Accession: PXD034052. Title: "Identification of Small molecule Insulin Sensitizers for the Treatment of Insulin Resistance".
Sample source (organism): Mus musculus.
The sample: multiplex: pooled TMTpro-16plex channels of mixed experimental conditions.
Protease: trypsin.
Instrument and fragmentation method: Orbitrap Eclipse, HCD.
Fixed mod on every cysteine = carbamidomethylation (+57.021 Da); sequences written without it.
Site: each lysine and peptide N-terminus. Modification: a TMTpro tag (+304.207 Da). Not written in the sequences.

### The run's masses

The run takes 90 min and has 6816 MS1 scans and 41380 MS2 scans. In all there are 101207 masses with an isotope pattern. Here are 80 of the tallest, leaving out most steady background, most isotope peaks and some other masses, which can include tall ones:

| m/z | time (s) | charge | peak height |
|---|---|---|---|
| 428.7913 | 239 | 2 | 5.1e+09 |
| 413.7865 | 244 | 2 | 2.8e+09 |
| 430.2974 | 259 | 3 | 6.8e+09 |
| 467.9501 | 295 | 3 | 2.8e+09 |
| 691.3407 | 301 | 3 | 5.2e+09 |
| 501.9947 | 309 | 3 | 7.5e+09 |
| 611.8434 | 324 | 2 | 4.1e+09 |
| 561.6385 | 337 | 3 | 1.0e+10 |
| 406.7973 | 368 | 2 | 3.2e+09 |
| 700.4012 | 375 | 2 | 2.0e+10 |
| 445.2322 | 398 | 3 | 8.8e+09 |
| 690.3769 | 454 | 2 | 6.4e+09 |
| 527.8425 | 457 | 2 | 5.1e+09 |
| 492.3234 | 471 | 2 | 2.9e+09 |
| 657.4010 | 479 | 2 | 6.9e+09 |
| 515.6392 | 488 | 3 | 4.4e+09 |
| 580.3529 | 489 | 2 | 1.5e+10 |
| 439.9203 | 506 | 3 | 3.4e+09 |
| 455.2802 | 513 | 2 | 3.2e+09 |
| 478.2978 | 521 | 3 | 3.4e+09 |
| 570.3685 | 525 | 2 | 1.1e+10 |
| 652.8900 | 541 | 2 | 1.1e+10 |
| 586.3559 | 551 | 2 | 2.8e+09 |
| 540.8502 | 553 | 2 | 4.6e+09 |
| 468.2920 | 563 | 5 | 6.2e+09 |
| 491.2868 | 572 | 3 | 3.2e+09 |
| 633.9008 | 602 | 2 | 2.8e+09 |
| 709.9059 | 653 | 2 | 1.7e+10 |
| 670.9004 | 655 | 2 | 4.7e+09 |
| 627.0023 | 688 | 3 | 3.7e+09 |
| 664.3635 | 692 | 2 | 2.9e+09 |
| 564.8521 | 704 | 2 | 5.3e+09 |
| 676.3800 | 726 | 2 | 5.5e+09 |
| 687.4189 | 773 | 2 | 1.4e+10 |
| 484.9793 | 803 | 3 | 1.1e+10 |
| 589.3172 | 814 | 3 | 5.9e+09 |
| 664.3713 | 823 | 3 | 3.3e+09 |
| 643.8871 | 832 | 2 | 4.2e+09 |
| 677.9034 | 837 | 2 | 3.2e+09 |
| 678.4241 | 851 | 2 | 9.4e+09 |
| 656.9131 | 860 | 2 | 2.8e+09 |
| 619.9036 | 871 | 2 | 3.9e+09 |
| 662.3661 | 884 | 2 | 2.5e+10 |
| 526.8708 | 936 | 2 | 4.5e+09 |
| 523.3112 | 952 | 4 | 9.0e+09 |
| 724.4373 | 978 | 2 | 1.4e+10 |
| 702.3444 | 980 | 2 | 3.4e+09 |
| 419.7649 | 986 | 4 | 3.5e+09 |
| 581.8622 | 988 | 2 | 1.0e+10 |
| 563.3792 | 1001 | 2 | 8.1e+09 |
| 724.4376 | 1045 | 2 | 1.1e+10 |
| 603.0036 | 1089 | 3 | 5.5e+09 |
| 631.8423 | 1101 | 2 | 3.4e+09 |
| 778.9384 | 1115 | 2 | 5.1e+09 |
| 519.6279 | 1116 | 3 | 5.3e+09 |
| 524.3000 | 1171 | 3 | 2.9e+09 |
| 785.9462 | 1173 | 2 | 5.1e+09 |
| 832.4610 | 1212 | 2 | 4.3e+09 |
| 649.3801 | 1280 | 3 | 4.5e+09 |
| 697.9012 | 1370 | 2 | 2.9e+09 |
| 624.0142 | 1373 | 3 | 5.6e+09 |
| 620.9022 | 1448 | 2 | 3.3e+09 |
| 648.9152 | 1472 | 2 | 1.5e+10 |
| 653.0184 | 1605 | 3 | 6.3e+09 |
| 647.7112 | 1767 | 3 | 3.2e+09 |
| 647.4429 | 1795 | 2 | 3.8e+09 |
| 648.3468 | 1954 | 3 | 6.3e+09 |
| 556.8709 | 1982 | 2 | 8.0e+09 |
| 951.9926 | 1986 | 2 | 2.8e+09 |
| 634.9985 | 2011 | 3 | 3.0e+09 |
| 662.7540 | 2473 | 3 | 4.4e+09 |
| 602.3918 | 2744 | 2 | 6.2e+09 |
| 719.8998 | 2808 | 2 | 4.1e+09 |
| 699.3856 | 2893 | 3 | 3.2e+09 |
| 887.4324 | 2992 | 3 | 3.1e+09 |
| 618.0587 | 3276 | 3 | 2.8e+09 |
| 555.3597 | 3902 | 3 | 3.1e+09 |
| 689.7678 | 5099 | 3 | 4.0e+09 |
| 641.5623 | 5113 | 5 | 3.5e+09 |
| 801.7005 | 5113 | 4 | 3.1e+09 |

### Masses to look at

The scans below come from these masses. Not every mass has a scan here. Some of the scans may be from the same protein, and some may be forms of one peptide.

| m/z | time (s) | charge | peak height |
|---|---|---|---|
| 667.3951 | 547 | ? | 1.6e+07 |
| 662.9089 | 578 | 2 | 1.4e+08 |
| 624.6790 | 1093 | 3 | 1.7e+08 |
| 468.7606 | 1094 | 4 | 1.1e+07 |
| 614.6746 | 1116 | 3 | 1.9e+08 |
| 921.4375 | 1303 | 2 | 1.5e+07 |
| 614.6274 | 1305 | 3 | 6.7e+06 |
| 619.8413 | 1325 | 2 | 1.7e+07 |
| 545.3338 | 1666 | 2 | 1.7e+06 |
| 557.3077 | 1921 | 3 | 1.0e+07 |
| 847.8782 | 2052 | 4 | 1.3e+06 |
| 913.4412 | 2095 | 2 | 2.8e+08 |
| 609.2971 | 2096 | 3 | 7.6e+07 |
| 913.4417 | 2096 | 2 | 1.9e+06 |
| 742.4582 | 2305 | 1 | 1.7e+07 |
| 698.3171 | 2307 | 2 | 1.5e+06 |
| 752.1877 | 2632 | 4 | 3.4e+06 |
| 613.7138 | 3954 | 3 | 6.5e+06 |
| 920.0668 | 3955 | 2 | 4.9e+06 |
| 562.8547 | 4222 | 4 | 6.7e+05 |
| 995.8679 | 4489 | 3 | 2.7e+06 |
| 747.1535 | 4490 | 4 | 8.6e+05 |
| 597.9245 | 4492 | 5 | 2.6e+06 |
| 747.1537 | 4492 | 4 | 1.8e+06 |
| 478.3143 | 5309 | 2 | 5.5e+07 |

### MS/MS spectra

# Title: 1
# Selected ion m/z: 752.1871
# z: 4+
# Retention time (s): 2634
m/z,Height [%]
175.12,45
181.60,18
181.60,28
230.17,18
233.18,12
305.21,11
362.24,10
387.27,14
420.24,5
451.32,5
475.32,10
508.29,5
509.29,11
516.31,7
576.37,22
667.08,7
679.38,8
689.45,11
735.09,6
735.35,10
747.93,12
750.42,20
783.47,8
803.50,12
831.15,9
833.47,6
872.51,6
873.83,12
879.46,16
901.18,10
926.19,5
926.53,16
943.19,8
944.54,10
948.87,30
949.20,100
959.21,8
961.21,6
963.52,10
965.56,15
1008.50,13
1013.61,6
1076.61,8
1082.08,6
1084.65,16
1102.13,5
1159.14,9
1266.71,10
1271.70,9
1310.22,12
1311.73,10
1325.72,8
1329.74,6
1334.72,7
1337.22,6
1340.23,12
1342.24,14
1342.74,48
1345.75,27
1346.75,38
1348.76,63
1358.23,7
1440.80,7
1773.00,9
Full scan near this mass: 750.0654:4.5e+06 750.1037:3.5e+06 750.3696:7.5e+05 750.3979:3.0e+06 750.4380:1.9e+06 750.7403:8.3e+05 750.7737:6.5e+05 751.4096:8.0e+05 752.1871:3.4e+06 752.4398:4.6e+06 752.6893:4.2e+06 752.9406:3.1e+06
Assignment: GLTLNCLGKKEEAYELVR (99%)
Ions assigned:
175.12 → y1
305.21 → tag ion
362.24 → b1
387.27 → y3
475.32 → b2
516.31 → y4
576.37 → b3
679.38 → y5
689.45 → b4
735.09 → y13+++
747.93 → precursor-NH3++++
750.42 → y6
783.47 → b9++
803.50 → b5
873.83 → b15+++
879.46 → y7
944.54 → b17+++
963.52 → b6
965.56 → y11++
1008.50 → y8
1013.61 → y12-NH3++
1076.61 → b7
1102.13 → y13++
1159.14 → y14++
1440.80 → y9

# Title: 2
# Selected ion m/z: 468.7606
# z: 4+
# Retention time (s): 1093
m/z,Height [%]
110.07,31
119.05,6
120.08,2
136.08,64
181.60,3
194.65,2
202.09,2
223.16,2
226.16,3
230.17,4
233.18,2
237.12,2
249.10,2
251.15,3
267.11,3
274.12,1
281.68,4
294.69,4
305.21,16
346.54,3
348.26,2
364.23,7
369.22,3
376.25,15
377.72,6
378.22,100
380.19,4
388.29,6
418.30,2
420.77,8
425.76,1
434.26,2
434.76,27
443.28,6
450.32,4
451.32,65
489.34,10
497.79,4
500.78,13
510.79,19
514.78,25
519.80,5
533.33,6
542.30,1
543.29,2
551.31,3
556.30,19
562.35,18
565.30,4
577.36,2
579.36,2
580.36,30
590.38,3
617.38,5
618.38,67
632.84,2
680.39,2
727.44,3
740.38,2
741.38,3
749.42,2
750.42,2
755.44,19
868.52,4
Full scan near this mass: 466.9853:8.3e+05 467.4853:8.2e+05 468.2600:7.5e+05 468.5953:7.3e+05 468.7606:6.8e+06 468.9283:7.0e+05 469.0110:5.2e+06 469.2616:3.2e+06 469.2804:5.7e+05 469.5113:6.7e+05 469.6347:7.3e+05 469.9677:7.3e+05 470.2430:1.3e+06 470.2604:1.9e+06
Assignment: ALEHLCTYEK (99%)
Ions assigned:
110.07 → immonium H
136.08 → immonium Y
223.16 → HL-CO internal
226.16 → y1++
249.10 → EH-H2O internal
251.15 → HL internal
267.11 → EH internal
274.12 → LC internal
281.68 → y2-H2O++
305.21 → tag ion
348.26 → a1
369.22 → b4-H2O++
376.25 → b1
378.22 → b4++
380.19 → LEH internal
425.76 → b5-H2O++
434.76 → b5++
451.32 → y1
489.34 → b2
514.78 → b6++
556.30 → b7-H2O++
562.35 → y2-H2O
565.30 → b7++
580.36 → y2
590.38 → a3
618.38 → b3
727.44 → a4
740.38 → y9-NH3++
755.44 → b4
868.52 → b5

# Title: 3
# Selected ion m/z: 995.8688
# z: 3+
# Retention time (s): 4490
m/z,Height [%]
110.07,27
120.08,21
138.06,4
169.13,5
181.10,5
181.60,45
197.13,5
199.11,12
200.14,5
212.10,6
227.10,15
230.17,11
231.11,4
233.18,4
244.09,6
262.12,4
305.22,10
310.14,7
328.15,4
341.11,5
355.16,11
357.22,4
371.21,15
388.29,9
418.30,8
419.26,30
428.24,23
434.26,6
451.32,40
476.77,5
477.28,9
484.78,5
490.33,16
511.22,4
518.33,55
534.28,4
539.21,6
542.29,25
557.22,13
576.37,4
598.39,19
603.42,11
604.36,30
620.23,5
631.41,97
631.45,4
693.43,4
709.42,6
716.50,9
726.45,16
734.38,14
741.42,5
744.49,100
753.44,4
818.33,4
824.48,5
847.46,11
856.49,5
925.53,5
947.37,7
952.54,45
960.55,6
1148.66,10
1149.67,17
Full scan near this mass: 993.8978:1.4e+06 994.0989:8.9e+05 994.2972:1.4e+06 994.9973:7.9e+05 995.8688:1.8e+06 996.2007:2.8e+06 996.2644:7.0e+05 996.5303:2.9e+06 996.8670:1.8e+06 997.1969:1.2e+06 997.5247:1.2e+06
Assignment: NVLIPTEGGDFNEFPVPEQFK (90%)
Ions assigned:
120.08 → immonium F
169.13 → PV-CO internal
181.10 → PT-H2O internal
197.13 → PV internal
199.11 → PT internal
227.10 → PE internal
244.09 → NE internal
262.12 → FN internal
305.22 → tag ion
310.14 → PTE-H2O internal
328.15 → PTE internal
355.16 → PEQ internal
419.26 → b1
451.32 → y1
476.77 → y5++
490.33 → a2
518.33 → b2
557.22 → PTEGGD internal
598.39 → y2
603.42 → a3
631.41 → b3
709.42 → y3-NH3
716.50 → a4
726.45 → y3
744.49 → b4
952.54 → y5
1148.66 → y7

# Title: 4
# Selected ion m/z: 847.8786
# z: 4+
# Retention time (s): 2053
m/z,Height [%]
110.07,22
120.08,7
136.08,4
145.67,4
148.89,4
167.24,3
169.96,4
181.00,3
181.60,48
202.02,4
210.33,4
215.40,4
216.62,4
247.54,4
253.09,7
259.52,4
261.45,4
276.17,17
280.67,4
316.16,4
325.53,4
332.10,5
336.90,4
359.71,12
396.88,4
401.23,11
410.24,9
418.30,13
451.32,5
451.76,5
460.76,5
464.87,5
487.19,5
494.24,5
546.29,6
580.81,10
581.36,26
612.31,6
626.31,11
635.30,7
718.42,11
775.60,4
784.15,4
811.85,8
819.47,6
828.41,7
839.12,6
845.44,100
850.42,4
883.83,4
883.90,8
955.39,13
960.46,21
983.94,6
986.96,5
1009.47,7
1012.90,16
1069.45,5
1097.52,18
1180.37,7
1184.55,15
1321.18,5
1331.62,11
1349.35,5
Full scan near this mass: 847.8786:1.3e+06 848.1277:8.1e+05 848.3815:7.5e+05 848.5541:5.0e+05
Assignment: LYHTTGNCIN(deam)GDDCMFSHDPLTEETR (98%)
Ions assigned:
110.07 → immonium H
120.08 → immonium F
136.08 → immonium Y
253.09 → HD internal
276.17 → y2
332.10 → GNC internal
359.71 → b3++
401.23 → b4-H2O++
410.24 → b4++
418.30 → b1
451.76 → b5-H2O++
460.76 → b5++
487.19 → FSHD internal
546.29 → b7++
581.36 → b2
626.31 → b8++
635.30 → y5
718.42 → b3
811.85 → y13++
819.47 → b4
828.41 → y7-NH3
845.44 → y7
883.90 → b13++
955.39 → y16++
960.46 → y8
1012.90 → y17++
1069.45 → y18++
1097.52 → y9
1184.55 → y10
1331.62 → y11

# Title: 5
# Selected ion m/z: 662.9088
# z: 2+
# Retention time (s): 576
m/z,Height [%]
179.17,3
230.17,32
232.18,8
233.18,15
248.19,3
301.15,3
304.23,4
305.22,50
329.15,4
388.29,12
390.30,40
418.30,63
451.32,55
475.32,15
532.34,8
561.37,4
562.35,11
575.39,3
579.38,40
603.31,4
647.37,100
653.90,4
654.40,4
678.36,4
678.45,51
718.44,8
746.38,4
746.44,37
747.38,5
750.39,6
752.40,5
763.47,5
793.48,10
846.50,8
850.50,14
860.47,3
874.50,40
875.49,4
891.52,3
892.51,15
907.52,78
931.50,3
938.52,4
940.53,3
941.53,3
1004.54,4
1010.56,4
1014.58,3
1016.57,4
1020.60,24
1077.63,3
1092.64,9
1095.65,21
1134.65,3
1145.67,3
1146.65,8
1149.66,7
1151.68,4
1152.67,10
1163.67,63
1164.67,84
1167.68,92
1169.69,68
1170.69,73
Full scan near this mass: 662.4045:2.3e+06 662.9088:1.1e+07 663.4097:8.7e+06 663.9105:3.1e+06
Assignment: IGGDVQK (99%)
Ions assigned:
305.22 → tag ion
329.15 → GGDV internal
390.30 → a1
418.30 → b1
451.32 → y1
475.32 → b2
532.34 → b3
561.37 → y2-H2O
562.35 → y2-NH3
579.38 → y2
647.37 → b4
653.90 → precursor-H2O++
654.40 → precursor-NH3++
678.45 → y3
718.44 → a5
746.44 → b5
793.48 → y4
846.50 → a6
850.50 → y5
874.50 → b6
907.52 → y6

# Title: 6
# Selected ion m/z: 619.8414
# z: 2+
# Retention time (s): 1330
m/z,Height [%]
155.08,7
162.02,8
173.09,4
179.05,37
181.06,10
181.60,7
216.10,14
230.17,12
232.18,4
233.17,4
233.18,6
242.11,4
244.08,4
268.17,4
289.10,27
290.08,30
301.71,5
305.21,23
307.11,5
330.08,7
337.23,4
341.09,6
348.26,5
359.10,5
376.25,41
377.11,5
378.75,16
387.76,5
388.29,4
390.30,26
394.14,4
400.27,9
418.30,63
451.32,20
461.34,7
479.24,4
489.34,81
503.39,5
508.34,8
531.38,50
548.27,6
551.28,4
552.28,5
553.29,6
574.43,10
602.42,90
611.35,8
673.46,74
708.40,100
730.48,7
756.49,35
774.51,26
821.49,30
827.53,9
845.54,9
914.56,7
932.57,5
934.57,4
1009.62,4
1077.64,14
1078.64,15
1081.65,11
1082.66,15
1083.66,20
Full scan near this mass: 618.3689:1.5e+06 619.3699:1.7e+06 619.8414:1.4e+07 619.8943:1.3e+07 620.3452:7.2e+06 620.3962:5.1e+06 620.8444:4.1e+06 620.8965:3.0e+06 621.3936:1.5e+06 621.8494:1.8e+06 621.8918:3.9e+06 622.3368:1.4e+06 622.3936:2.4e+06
Assignment: ALLATASQC (99%)
Ions assigned:
155.08 → AT-H2O internal
173.09 → AT internal
179.05 → y1
216.10 → SQ internal
289.10 → y2-H2O
290.08 → y2-NH3
305.21 → tag ion
307.11 → y2
348.26 → a1
376.25 → b1
377.11 → y3-NH3
394.14 → y3
461.34 → a2
489.34 → b2
574.43 → a3
602.42 → b3
673.46 → b4
756.49 → b5-H2O
774.51 → b5
827.53 → b6-H2O
845.54 → b6
914.56 → b7-H2O
932.57 → b7

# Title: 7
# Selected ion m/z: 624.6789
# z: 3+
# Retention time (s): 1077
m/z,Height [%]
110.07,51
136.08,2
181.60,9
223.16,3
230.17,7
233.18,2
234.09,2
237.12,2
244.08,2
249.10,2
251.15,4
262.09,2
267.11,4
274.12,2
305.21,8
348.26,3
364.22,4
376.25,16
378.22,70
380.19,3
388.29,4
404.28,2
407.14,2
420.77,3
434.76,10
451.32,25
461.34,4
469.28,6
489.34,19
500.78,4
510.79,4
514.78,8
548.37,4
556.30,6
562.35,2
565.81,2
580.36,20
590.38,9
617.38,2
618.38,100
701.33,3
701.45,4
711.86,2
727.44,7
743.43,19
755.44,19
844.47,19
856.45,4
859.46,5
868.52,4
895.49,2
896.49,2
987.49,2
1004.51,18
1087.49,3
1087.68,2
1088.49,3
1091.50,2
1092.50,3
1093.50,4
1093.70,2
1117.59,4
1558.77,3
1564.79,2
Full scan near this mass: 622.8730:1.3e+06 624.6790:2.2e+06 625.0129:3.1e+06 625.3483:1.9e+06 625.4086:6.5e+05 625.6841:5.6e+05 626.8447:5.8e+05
The same neutral mass as scan 2, at another charge and at about the same time. Recurring here: that scan's b3, b4, b4++, b5, b5++, b6++, y1 and y2.
Assignment: ALEHLCTYEK (99%)
Ions assigned:
110.07 → immonium H
136.08 → immonium Y
223.16 → HL-CO internal
234.09 → CT-CO internal
244.08 → CT-H2O internal
249.10 → EH-H2O internal
251.15 → HL internal
262.09 → CT internal
267.11 → EH internal
274.12 → LC internal
305.21 → tag ion
348.26 → a1
376.25 → b1
378.22 → b4++
380.19 → LEH internal
434.76 → b5++
451.32 → y1
461.34 → a2
489.34 → b2
514.78 → b6++
556.30 → b7-H2O++
562.35 → y2-H2O
580.36 → y2
590.38 → a3
618.38 → b3
727.44 → a4
743.43 → y3
755.44 → b4
844.47 → y4
868.52 → b5
987.49 → y5-NH3
1004.51 → y5
1117.59 → y6

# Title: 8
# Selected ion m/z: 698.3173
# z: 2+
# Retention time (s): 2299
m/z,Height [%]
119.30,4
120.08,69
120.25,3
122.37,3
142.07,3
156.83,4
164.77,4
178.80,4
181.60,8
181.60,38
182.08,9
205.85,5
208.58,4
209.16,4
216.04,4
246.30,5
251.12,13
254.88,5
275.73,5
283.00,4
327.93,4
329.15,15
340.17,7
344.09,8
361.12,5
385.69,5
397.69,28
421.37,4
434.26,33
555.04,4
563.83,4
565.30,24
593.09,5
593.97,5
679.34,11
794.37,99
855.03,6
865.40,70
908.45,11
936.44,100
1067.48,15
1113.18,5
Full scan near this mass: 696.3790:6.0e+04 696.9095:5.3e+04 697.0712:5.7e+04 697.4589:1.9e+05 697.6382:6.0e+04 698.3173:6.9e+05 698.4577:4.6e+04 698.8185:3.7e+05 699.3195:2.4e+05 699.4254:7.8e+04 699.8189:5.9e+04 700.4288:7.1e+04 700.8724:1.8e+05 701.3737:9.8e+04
Assignment: EMNDAAMFY (99%)
Ions assigned:
120.08 → immonium F
182.08 → y1
329.15 → y2
361.12 → MND internal
434.26 → b1
565.30 → b2
679.34 → b3
794.37 → b4
865.40 → b5
908.45 → a6
936.44 → b6
1067.48 → b7

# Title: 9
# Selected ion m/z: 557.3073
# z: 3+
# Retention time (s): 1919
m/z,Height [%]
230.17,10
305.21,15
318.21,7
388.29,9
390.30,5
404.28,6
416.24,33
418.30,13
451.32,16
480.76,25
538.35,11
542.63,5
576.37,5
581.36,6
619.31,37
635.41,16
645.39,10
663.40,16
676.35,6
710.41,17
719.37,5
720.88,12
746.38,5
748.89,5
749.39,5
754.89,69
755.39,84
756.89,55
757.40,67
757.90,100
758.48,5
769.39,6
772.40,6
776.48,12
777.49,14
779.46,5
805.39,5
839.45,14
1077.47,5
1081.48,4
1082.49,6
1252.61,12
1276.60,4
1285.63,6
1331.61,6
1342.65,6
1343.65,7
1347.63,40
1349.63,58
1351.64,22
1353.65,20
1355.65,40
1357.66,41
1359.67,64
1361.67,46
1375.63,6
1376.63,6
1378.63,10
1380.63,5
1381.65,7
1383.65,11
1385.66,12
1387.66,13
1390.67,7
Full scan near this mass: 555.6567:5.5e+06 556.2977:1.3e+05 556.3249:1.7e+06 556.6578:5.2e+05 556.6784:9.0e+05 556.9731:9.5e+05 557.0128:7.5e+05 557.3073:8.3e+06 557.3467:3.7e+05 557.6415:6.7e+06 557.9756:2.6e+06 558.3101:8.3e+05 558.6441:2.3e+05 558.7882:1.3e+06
Assignment: unassigned

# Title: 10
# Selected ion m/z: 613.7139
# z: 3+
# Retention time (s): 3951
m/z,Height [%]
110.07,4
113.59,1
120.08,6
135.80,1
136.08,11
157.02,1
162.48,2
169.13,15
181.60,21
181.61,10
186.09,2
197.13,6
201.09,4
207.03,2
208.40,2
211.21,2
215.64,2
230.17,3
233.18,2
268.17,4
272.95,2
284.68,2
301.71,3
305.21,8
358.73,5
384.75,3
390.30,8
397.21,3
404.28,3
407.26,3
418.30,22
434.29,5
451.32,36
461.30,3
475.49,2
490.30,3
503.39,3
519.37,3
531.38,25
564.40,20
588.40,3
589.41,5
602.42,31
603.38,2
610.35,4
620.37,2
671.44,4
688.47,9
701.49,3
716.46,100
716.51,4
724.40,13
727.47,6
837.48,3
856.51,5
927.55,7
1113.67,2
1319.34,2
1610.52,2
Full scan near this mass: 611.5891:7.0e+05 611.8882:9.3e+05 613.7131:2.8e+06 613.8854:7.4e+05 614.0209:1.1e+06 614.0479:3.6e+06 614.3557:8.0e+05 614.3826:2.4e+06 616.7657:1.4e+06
Assignment: LLANPVAEYLK (99%)
Ions assigned:
136.08 → immonium Y
169.13 → PV-CO internal
186.09 → AN internal
197.13 → PV internal
201.09 → AE internal
268.17 → PVA internal
305.21 → tag ion
390.30 → a1
397.21 → PVAE internal
418.30 → b1
451.32 → y1
503.39 → a2
531.38 → b2
564.40 → y2
602.42 → b3
610.35 → y8-H2O++
688.47 → a4
716.46 → b4
727.47 → y3
856.51 → y4
927.55 → y5

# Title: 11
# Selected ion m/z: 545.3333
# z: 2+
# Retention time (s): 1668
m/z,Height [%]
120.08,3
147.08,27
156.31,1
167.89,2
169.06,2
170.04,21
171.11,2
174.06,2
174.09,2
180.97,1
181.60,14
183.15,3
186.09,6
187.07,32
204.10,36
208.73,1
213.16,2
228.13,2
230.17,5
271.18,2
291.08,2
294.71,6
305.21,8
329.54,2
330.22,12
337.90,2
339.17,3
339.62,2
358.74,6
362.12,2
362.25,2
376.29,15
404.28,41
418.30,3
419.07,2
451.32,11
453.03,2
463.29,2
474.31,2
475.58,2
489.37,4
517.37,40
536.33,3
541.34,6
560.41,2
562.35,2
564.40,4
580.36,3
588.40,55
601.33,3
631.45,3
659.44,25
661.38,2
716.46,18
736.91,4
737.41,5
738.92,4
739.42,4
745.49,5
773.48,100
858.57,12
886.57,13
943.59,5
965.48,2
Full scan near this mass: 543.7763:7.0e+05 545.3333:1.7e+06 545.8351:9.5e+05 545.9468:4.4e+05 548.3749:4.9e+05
Assignment: VLAAGGLGQ (99%)
Ions assigned:
147.08 → y1
171.11 → GL internal
186.09 → y2-H2O
187.07 → y2-NH3
204.10 → y2
228.13 → GGL internal
305.21 → tag ion
376.29 → a1
404.28 → b1
489.37 → a2
517.37 → b2
536.33 → precursor-H2O++
560.41 → a3
588.40 → b3
631.45 → a4
659.44 → b4
716.46 → b5
745.49 → a6
773.48 → b6
858.57 → a7
886.57 → b7
943.59 → b8

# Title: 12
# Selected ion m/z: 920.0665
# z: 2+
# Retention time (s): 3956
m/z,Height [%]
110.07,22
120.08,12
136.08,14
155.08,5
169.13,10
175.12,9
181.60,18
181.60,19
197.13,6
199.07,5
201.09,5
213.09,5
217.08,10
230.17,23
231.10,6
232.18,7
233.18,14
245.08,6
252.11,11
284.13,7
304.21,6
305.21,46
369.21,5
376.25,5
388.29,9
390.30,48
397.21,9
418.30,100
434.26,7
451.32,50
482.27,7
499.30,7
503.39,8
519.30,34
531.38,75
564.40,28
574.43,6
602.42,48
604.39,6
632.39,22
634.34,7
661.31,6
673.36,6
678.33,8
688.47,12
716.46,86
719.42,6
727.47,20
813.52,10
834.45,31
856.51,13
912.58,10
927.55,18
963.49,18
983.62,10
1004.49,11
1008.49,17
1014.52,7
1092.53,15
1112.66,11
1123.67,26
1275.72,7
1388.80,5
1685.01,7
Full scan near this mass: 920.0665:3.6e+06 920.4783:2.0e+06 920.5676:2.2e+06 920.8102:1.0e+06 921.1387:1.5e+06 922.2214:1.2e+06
Same neutral mass as scan 10, at another charge and at about the same time. The peaks in common include scan 10's b2, b3, b4, y1, y2, y3, y4 and y5.
Assignment: LLANPVAEYLK (99%)
Ions assigned:
136.08 → immonium Y
169.13 → PV-CO internal
197.13 → PV internal
201.09 → AE internal
305.21 → tag ion
390.30 → a1
397.21 → PVAE internal
418.30 → b1
451.32 → y1
503.39 → a2
531.38 → b2
564.40 → y2
574.43 → a3
602.42 → b3
673.36 → PVAEYL internal
688.47 → a4
716.46 → b4
727.47 → y3
813.52 → b5
856.51 → y4
912.58 → b6
927.55 → y5
983.62 → b7
1112.66 → b8
1123.67 → y7
1275.72 → b9
1388.80 → b10

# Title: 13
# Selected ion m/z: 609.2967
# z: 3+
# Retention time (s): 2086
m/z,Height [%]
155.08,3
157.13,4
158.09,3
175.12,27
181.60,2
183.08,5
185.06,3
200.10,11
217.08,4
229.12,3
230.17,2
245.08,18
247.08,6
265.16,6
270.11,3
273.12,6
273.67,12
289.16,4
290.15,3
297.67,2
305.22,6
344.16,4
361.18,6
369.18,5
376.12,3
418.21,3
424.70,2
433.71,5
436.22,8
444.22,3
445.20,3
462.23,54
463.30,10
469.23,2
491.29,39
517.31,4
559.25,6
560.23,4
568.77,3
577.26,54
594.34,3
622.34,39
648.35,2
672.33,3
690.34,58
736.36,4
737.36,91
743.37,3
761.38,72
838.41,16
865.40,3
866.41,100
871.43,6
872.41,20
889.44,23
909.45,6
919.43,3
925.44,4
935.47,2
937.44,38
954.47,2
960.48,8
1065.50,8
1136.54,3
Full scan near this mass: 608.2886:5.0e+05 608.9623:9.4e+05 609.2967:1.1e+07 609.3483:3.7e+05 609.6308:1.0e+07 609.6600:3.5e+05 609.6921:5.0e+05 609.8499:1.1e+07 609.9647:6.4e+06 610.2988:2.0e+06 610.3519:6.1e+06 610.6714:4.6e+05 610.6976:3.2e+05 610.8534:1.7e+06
Assignment: WMDEAQALDTADR (99%)
Ions assigned:
158.09 → y1-NH3
175.12 → y1
200.10 → AQ internal
217.08 → DT internal
229.12 → LD internal
245.08 → DE internal
247.08 → MD internal
273.12 → y2-NH3
290.15 → y2
305.22 → tag ion
344.16 → y3-NH3
361.18 → y3
376.12 → MDE internal
436.22 → y8-H2O++
444.22 → y4-H2O
445.20 → y4-NH3
462.23 → y4
463.30 → a1
491.29 → b1
559.25 → y5-H2O
560.23 → y5-NH3
577.26 → y5
594.34 → a2
622.34 → b2
672.33 → y6-H2O
690.34 → y6
737.36 → b3
743.37 → y7-H2O
761.38 → y7
838.41 → a4
866.41 → b4
871.43 → y8-H2O
872.41 → y8-NH3
889.44 → y8
909.45 → a5
919.43 → b5-H2O
937.44 → b5
960.48 → y9
1065.50 → b6
1136.54 → b7

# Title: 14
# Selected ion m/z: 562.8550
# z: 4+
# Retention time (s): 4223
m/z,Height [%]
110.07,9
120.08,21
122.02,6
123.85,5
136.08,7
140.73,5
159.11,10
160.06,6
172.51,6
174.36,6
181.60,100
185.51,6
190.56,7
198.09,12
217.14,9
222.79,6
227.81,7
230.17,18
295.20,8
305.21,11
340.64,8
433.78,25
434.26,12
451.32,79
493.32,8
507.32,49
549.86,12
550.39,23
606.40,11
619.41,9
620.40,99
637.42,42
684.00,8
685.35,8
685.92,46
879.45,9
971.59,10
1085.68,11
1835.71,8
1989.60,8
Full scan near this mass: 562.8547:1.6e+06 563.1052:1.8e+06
Assignment: EKFLLMLQSVK (99%)
Ions assigned:
120.08 → immonium F
305.21 → tag ion
433.78 → b2++
434.26 → b1
451.32 → y1
507.32 → b3++
550.39 → y2
619.41 → y3-H2O
620.40 → b5++
637.42 → y3
685.92 → b6++

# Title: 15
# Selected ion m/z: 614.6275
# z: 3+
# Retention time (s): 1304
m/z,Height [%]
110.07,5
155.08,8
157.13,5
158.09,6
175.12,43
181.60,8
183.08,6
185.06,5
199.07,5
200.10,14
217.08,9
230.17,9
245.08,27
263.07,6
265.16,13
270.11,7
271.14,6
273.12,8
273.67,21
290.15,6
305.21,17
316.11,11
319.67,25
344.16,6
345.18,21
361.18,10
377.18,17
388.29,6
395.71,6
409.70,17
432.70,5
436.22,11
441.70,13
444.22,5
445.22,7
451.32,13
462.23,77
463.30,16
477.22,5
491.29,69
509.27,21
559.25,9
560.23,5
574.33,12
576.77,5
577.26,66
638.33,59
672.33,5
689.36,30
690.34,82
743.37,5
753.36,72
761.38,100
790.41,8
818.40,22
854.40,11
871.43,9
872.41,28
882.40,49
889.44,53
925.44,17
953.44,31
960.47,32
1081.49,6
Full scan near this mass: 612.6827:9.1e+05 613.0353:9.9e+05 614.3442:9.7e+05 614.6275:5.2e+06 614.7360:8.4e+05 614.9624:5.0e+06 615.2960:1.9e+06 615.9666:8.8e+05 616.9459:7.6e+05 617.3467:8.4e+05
Relative to scan 13, the neutral mass is about 15.99 Da heavier. Shared peaks include scan 13's y2, y3, y4, y5, y6, y7, y8 and y9. Moved by the same mass: scan 13's b2 to 638.33, b3 to 753.36, b4 to 882.40, b5 to 953.44, b6 to 1081.49.
Assignment: WM(ox)DEAQALDTADR (99%)
Ions assigned:
158.09 → y1-NH3
175.12 → y1
199.07 → DT-H2O internal
200.10 → AQ internal
217.08 → DT internal
245.08 → DE internal
263.07 → M(ox)D internal
271.14 → AQA internal
273.12 → y2-NH3
290.15 → y2
305.21 → tag ion
316.11 → DEA internal
344.16 → y3-NH3
361.18 → y3
436.22 → y8-H2O++
444.22 → y4-H2O
445.22 → y8++
462.23 → y4
463.30 → a1
491.29 → b1
559.25 → y5-H2O
560.23 → y5-NH3
574.33 → b2-CH4SO
577.26 → y5
638.33 → b2
672.33 → y6-H2O
689.36 → b3-CH4SO
690.34 → y6
743.37 → y7-H2O
753.36 → b3
761.38 → y7
818.40 → b4-CH4SO
854.40 → a4
871.43 → y8-H2O
872.41 → y8-NH3
882.40 → b4
889.44 → y8
925.44 → a5
953.44 → b5
960.47 → y9
1081.49 → b6

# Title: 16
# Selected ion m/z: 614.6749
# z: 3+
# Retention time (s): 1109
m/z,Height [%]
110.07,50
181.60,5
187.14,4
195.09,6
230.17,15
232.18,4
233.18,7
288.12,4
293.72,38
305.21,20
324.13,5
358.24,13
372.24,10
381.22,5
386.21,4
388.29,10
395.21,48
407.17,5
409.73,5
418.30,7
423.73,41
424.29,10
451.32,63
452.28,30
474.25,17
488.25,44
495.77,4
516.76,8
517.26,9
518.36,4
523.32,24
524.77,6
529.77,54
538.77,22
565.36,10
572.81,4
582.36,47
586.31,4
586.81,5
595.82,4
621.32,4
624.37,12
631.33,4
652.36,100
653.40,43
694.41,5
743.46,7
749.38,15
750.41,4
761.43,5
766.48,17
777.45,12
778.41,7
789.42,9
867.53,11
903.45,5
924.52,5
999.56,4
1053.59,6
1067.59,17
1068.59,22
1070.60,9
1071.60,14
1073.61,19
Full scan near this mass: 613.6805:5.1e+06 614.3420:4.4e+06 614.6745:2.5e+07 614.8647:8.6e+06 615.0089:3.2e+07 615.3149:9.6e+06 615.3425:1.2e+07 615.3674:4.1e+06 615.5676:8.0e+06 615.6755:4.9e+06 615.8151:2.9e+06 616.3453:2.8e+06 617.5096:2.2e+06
Assignment: FAEHGETLAMK (99%)
Ions assigned:
110.07 → immonium H
195.09 → HG internal
288.12 → GET internal
305.21 → tag ion
324.13 → EHG internal
386.21 → b4-H2O++
395.21 → b4++
423.73 → b5++
424.29 → a1
451.32 → y1
452.28 → b1
488.25 → b6++
523.32 → b2
529.77 → b7-H2O++
538.77 → b7++
582.36 → y2
586.31 → b8-H2O++
586.81 → b8-H2O++ iso1
624.37 → a3
652.36 → b3
653.40 → y3
761.43 → a4
766.48 → y4
789.42 → b4
867.53 → y5
1053.59 → y7

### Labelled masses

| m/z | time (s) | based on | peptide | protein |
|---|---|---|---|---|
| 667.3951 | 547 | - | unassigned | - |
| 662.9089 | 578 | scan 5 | IGGDVQK | Cap1 |
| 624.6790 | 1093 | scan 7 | ALEHLCTYEK | Naa15 |
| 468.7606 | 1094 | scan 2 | ALEHLCTYEK | Naa15 |
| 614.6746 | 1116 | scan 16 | FAEHGETLAMK | Naa15 (or a close relative) |
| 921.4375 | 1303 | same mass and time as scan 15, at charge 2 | WM(ox)DEAQALDTADR | Naa15 |
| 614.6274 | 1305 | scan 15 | WM(ox)DEAQALDTADR | Naa15 |
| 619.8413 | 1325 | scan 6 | ALLATASQC | Cap1 |
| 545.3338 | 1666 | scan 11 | VLAAGGLGQ | Zc3h4 |
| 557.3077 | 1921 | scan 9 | unassigned | - |
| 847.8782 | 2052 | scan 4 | LYHTTGNCIN(deam)GDDCMFSHDPLTEETR | Zc3h4 |
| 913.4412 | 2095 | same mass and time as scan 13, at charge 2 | WMDEAQALDTADR | Naa15 |
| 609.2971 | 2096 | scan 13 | WMDEAQALDTADR | Naa15 |
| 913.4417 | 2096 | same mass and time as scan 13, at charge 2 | WMDEAQALDTADR | Naa15 |
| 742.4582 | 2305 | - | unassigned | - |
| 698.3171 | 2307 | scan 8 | EMNDAAMFY | Cap1 |
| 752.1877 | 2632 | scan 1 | GLTLNCLGKKEEAYELVR | Naa15 |
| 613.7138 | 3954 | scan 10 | LLANPVAEYLK | Cap1 |
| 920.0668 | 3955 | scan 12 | LLANPVAEYLK | Cap1 |
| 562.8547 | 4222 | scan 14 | EKFLLMLQSVK | Naa15 |
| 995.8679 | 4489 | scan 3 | NVLIPTEGGDFNEFPVPEQFK | Cap1 |
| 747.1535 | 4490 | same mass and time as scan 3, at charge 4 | NVLIPTEGGDFNEFPVPEQFK | Cap1 |
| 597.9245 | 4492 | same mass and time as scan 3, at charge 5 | NVLIPTEGGDFNEFPVPEQFK | Cap1 |
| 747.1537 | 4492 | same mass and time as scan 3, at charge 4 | NVLIPTEGGDFNEFPVPEQFK | Cap1 |
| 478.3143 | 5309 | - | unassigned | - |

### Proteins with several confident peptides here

- Scans 1, 2, 7, 13, 14, 15 and 16: 5 peptides of N-alpha-acetyltransferase 15, NatA auxiliary subunit (Naa15, Q80UM3). These scans cover residues 42-70, 209-218, 430-442 and 686-696 of its 865 residues. 1 of the peptides could also come from a close relative.
- Scans 3, 5, 6, 8, 10 and 12: 5 peptides of Adenylyl cyclase-associated protein 1 (Cap1, P40124). These scans cover residues 49-59, 64-70, 84-92, 155-163 and 437-457 of its 474 residues.
- Scans 4 and 11: 2 peptides of Zinc finger CCCH domain-containing protein 4 (Zc3h4, Q6ZPZ3). These scans cover residues 449-474 and 1126-1134 of its 1304 residues.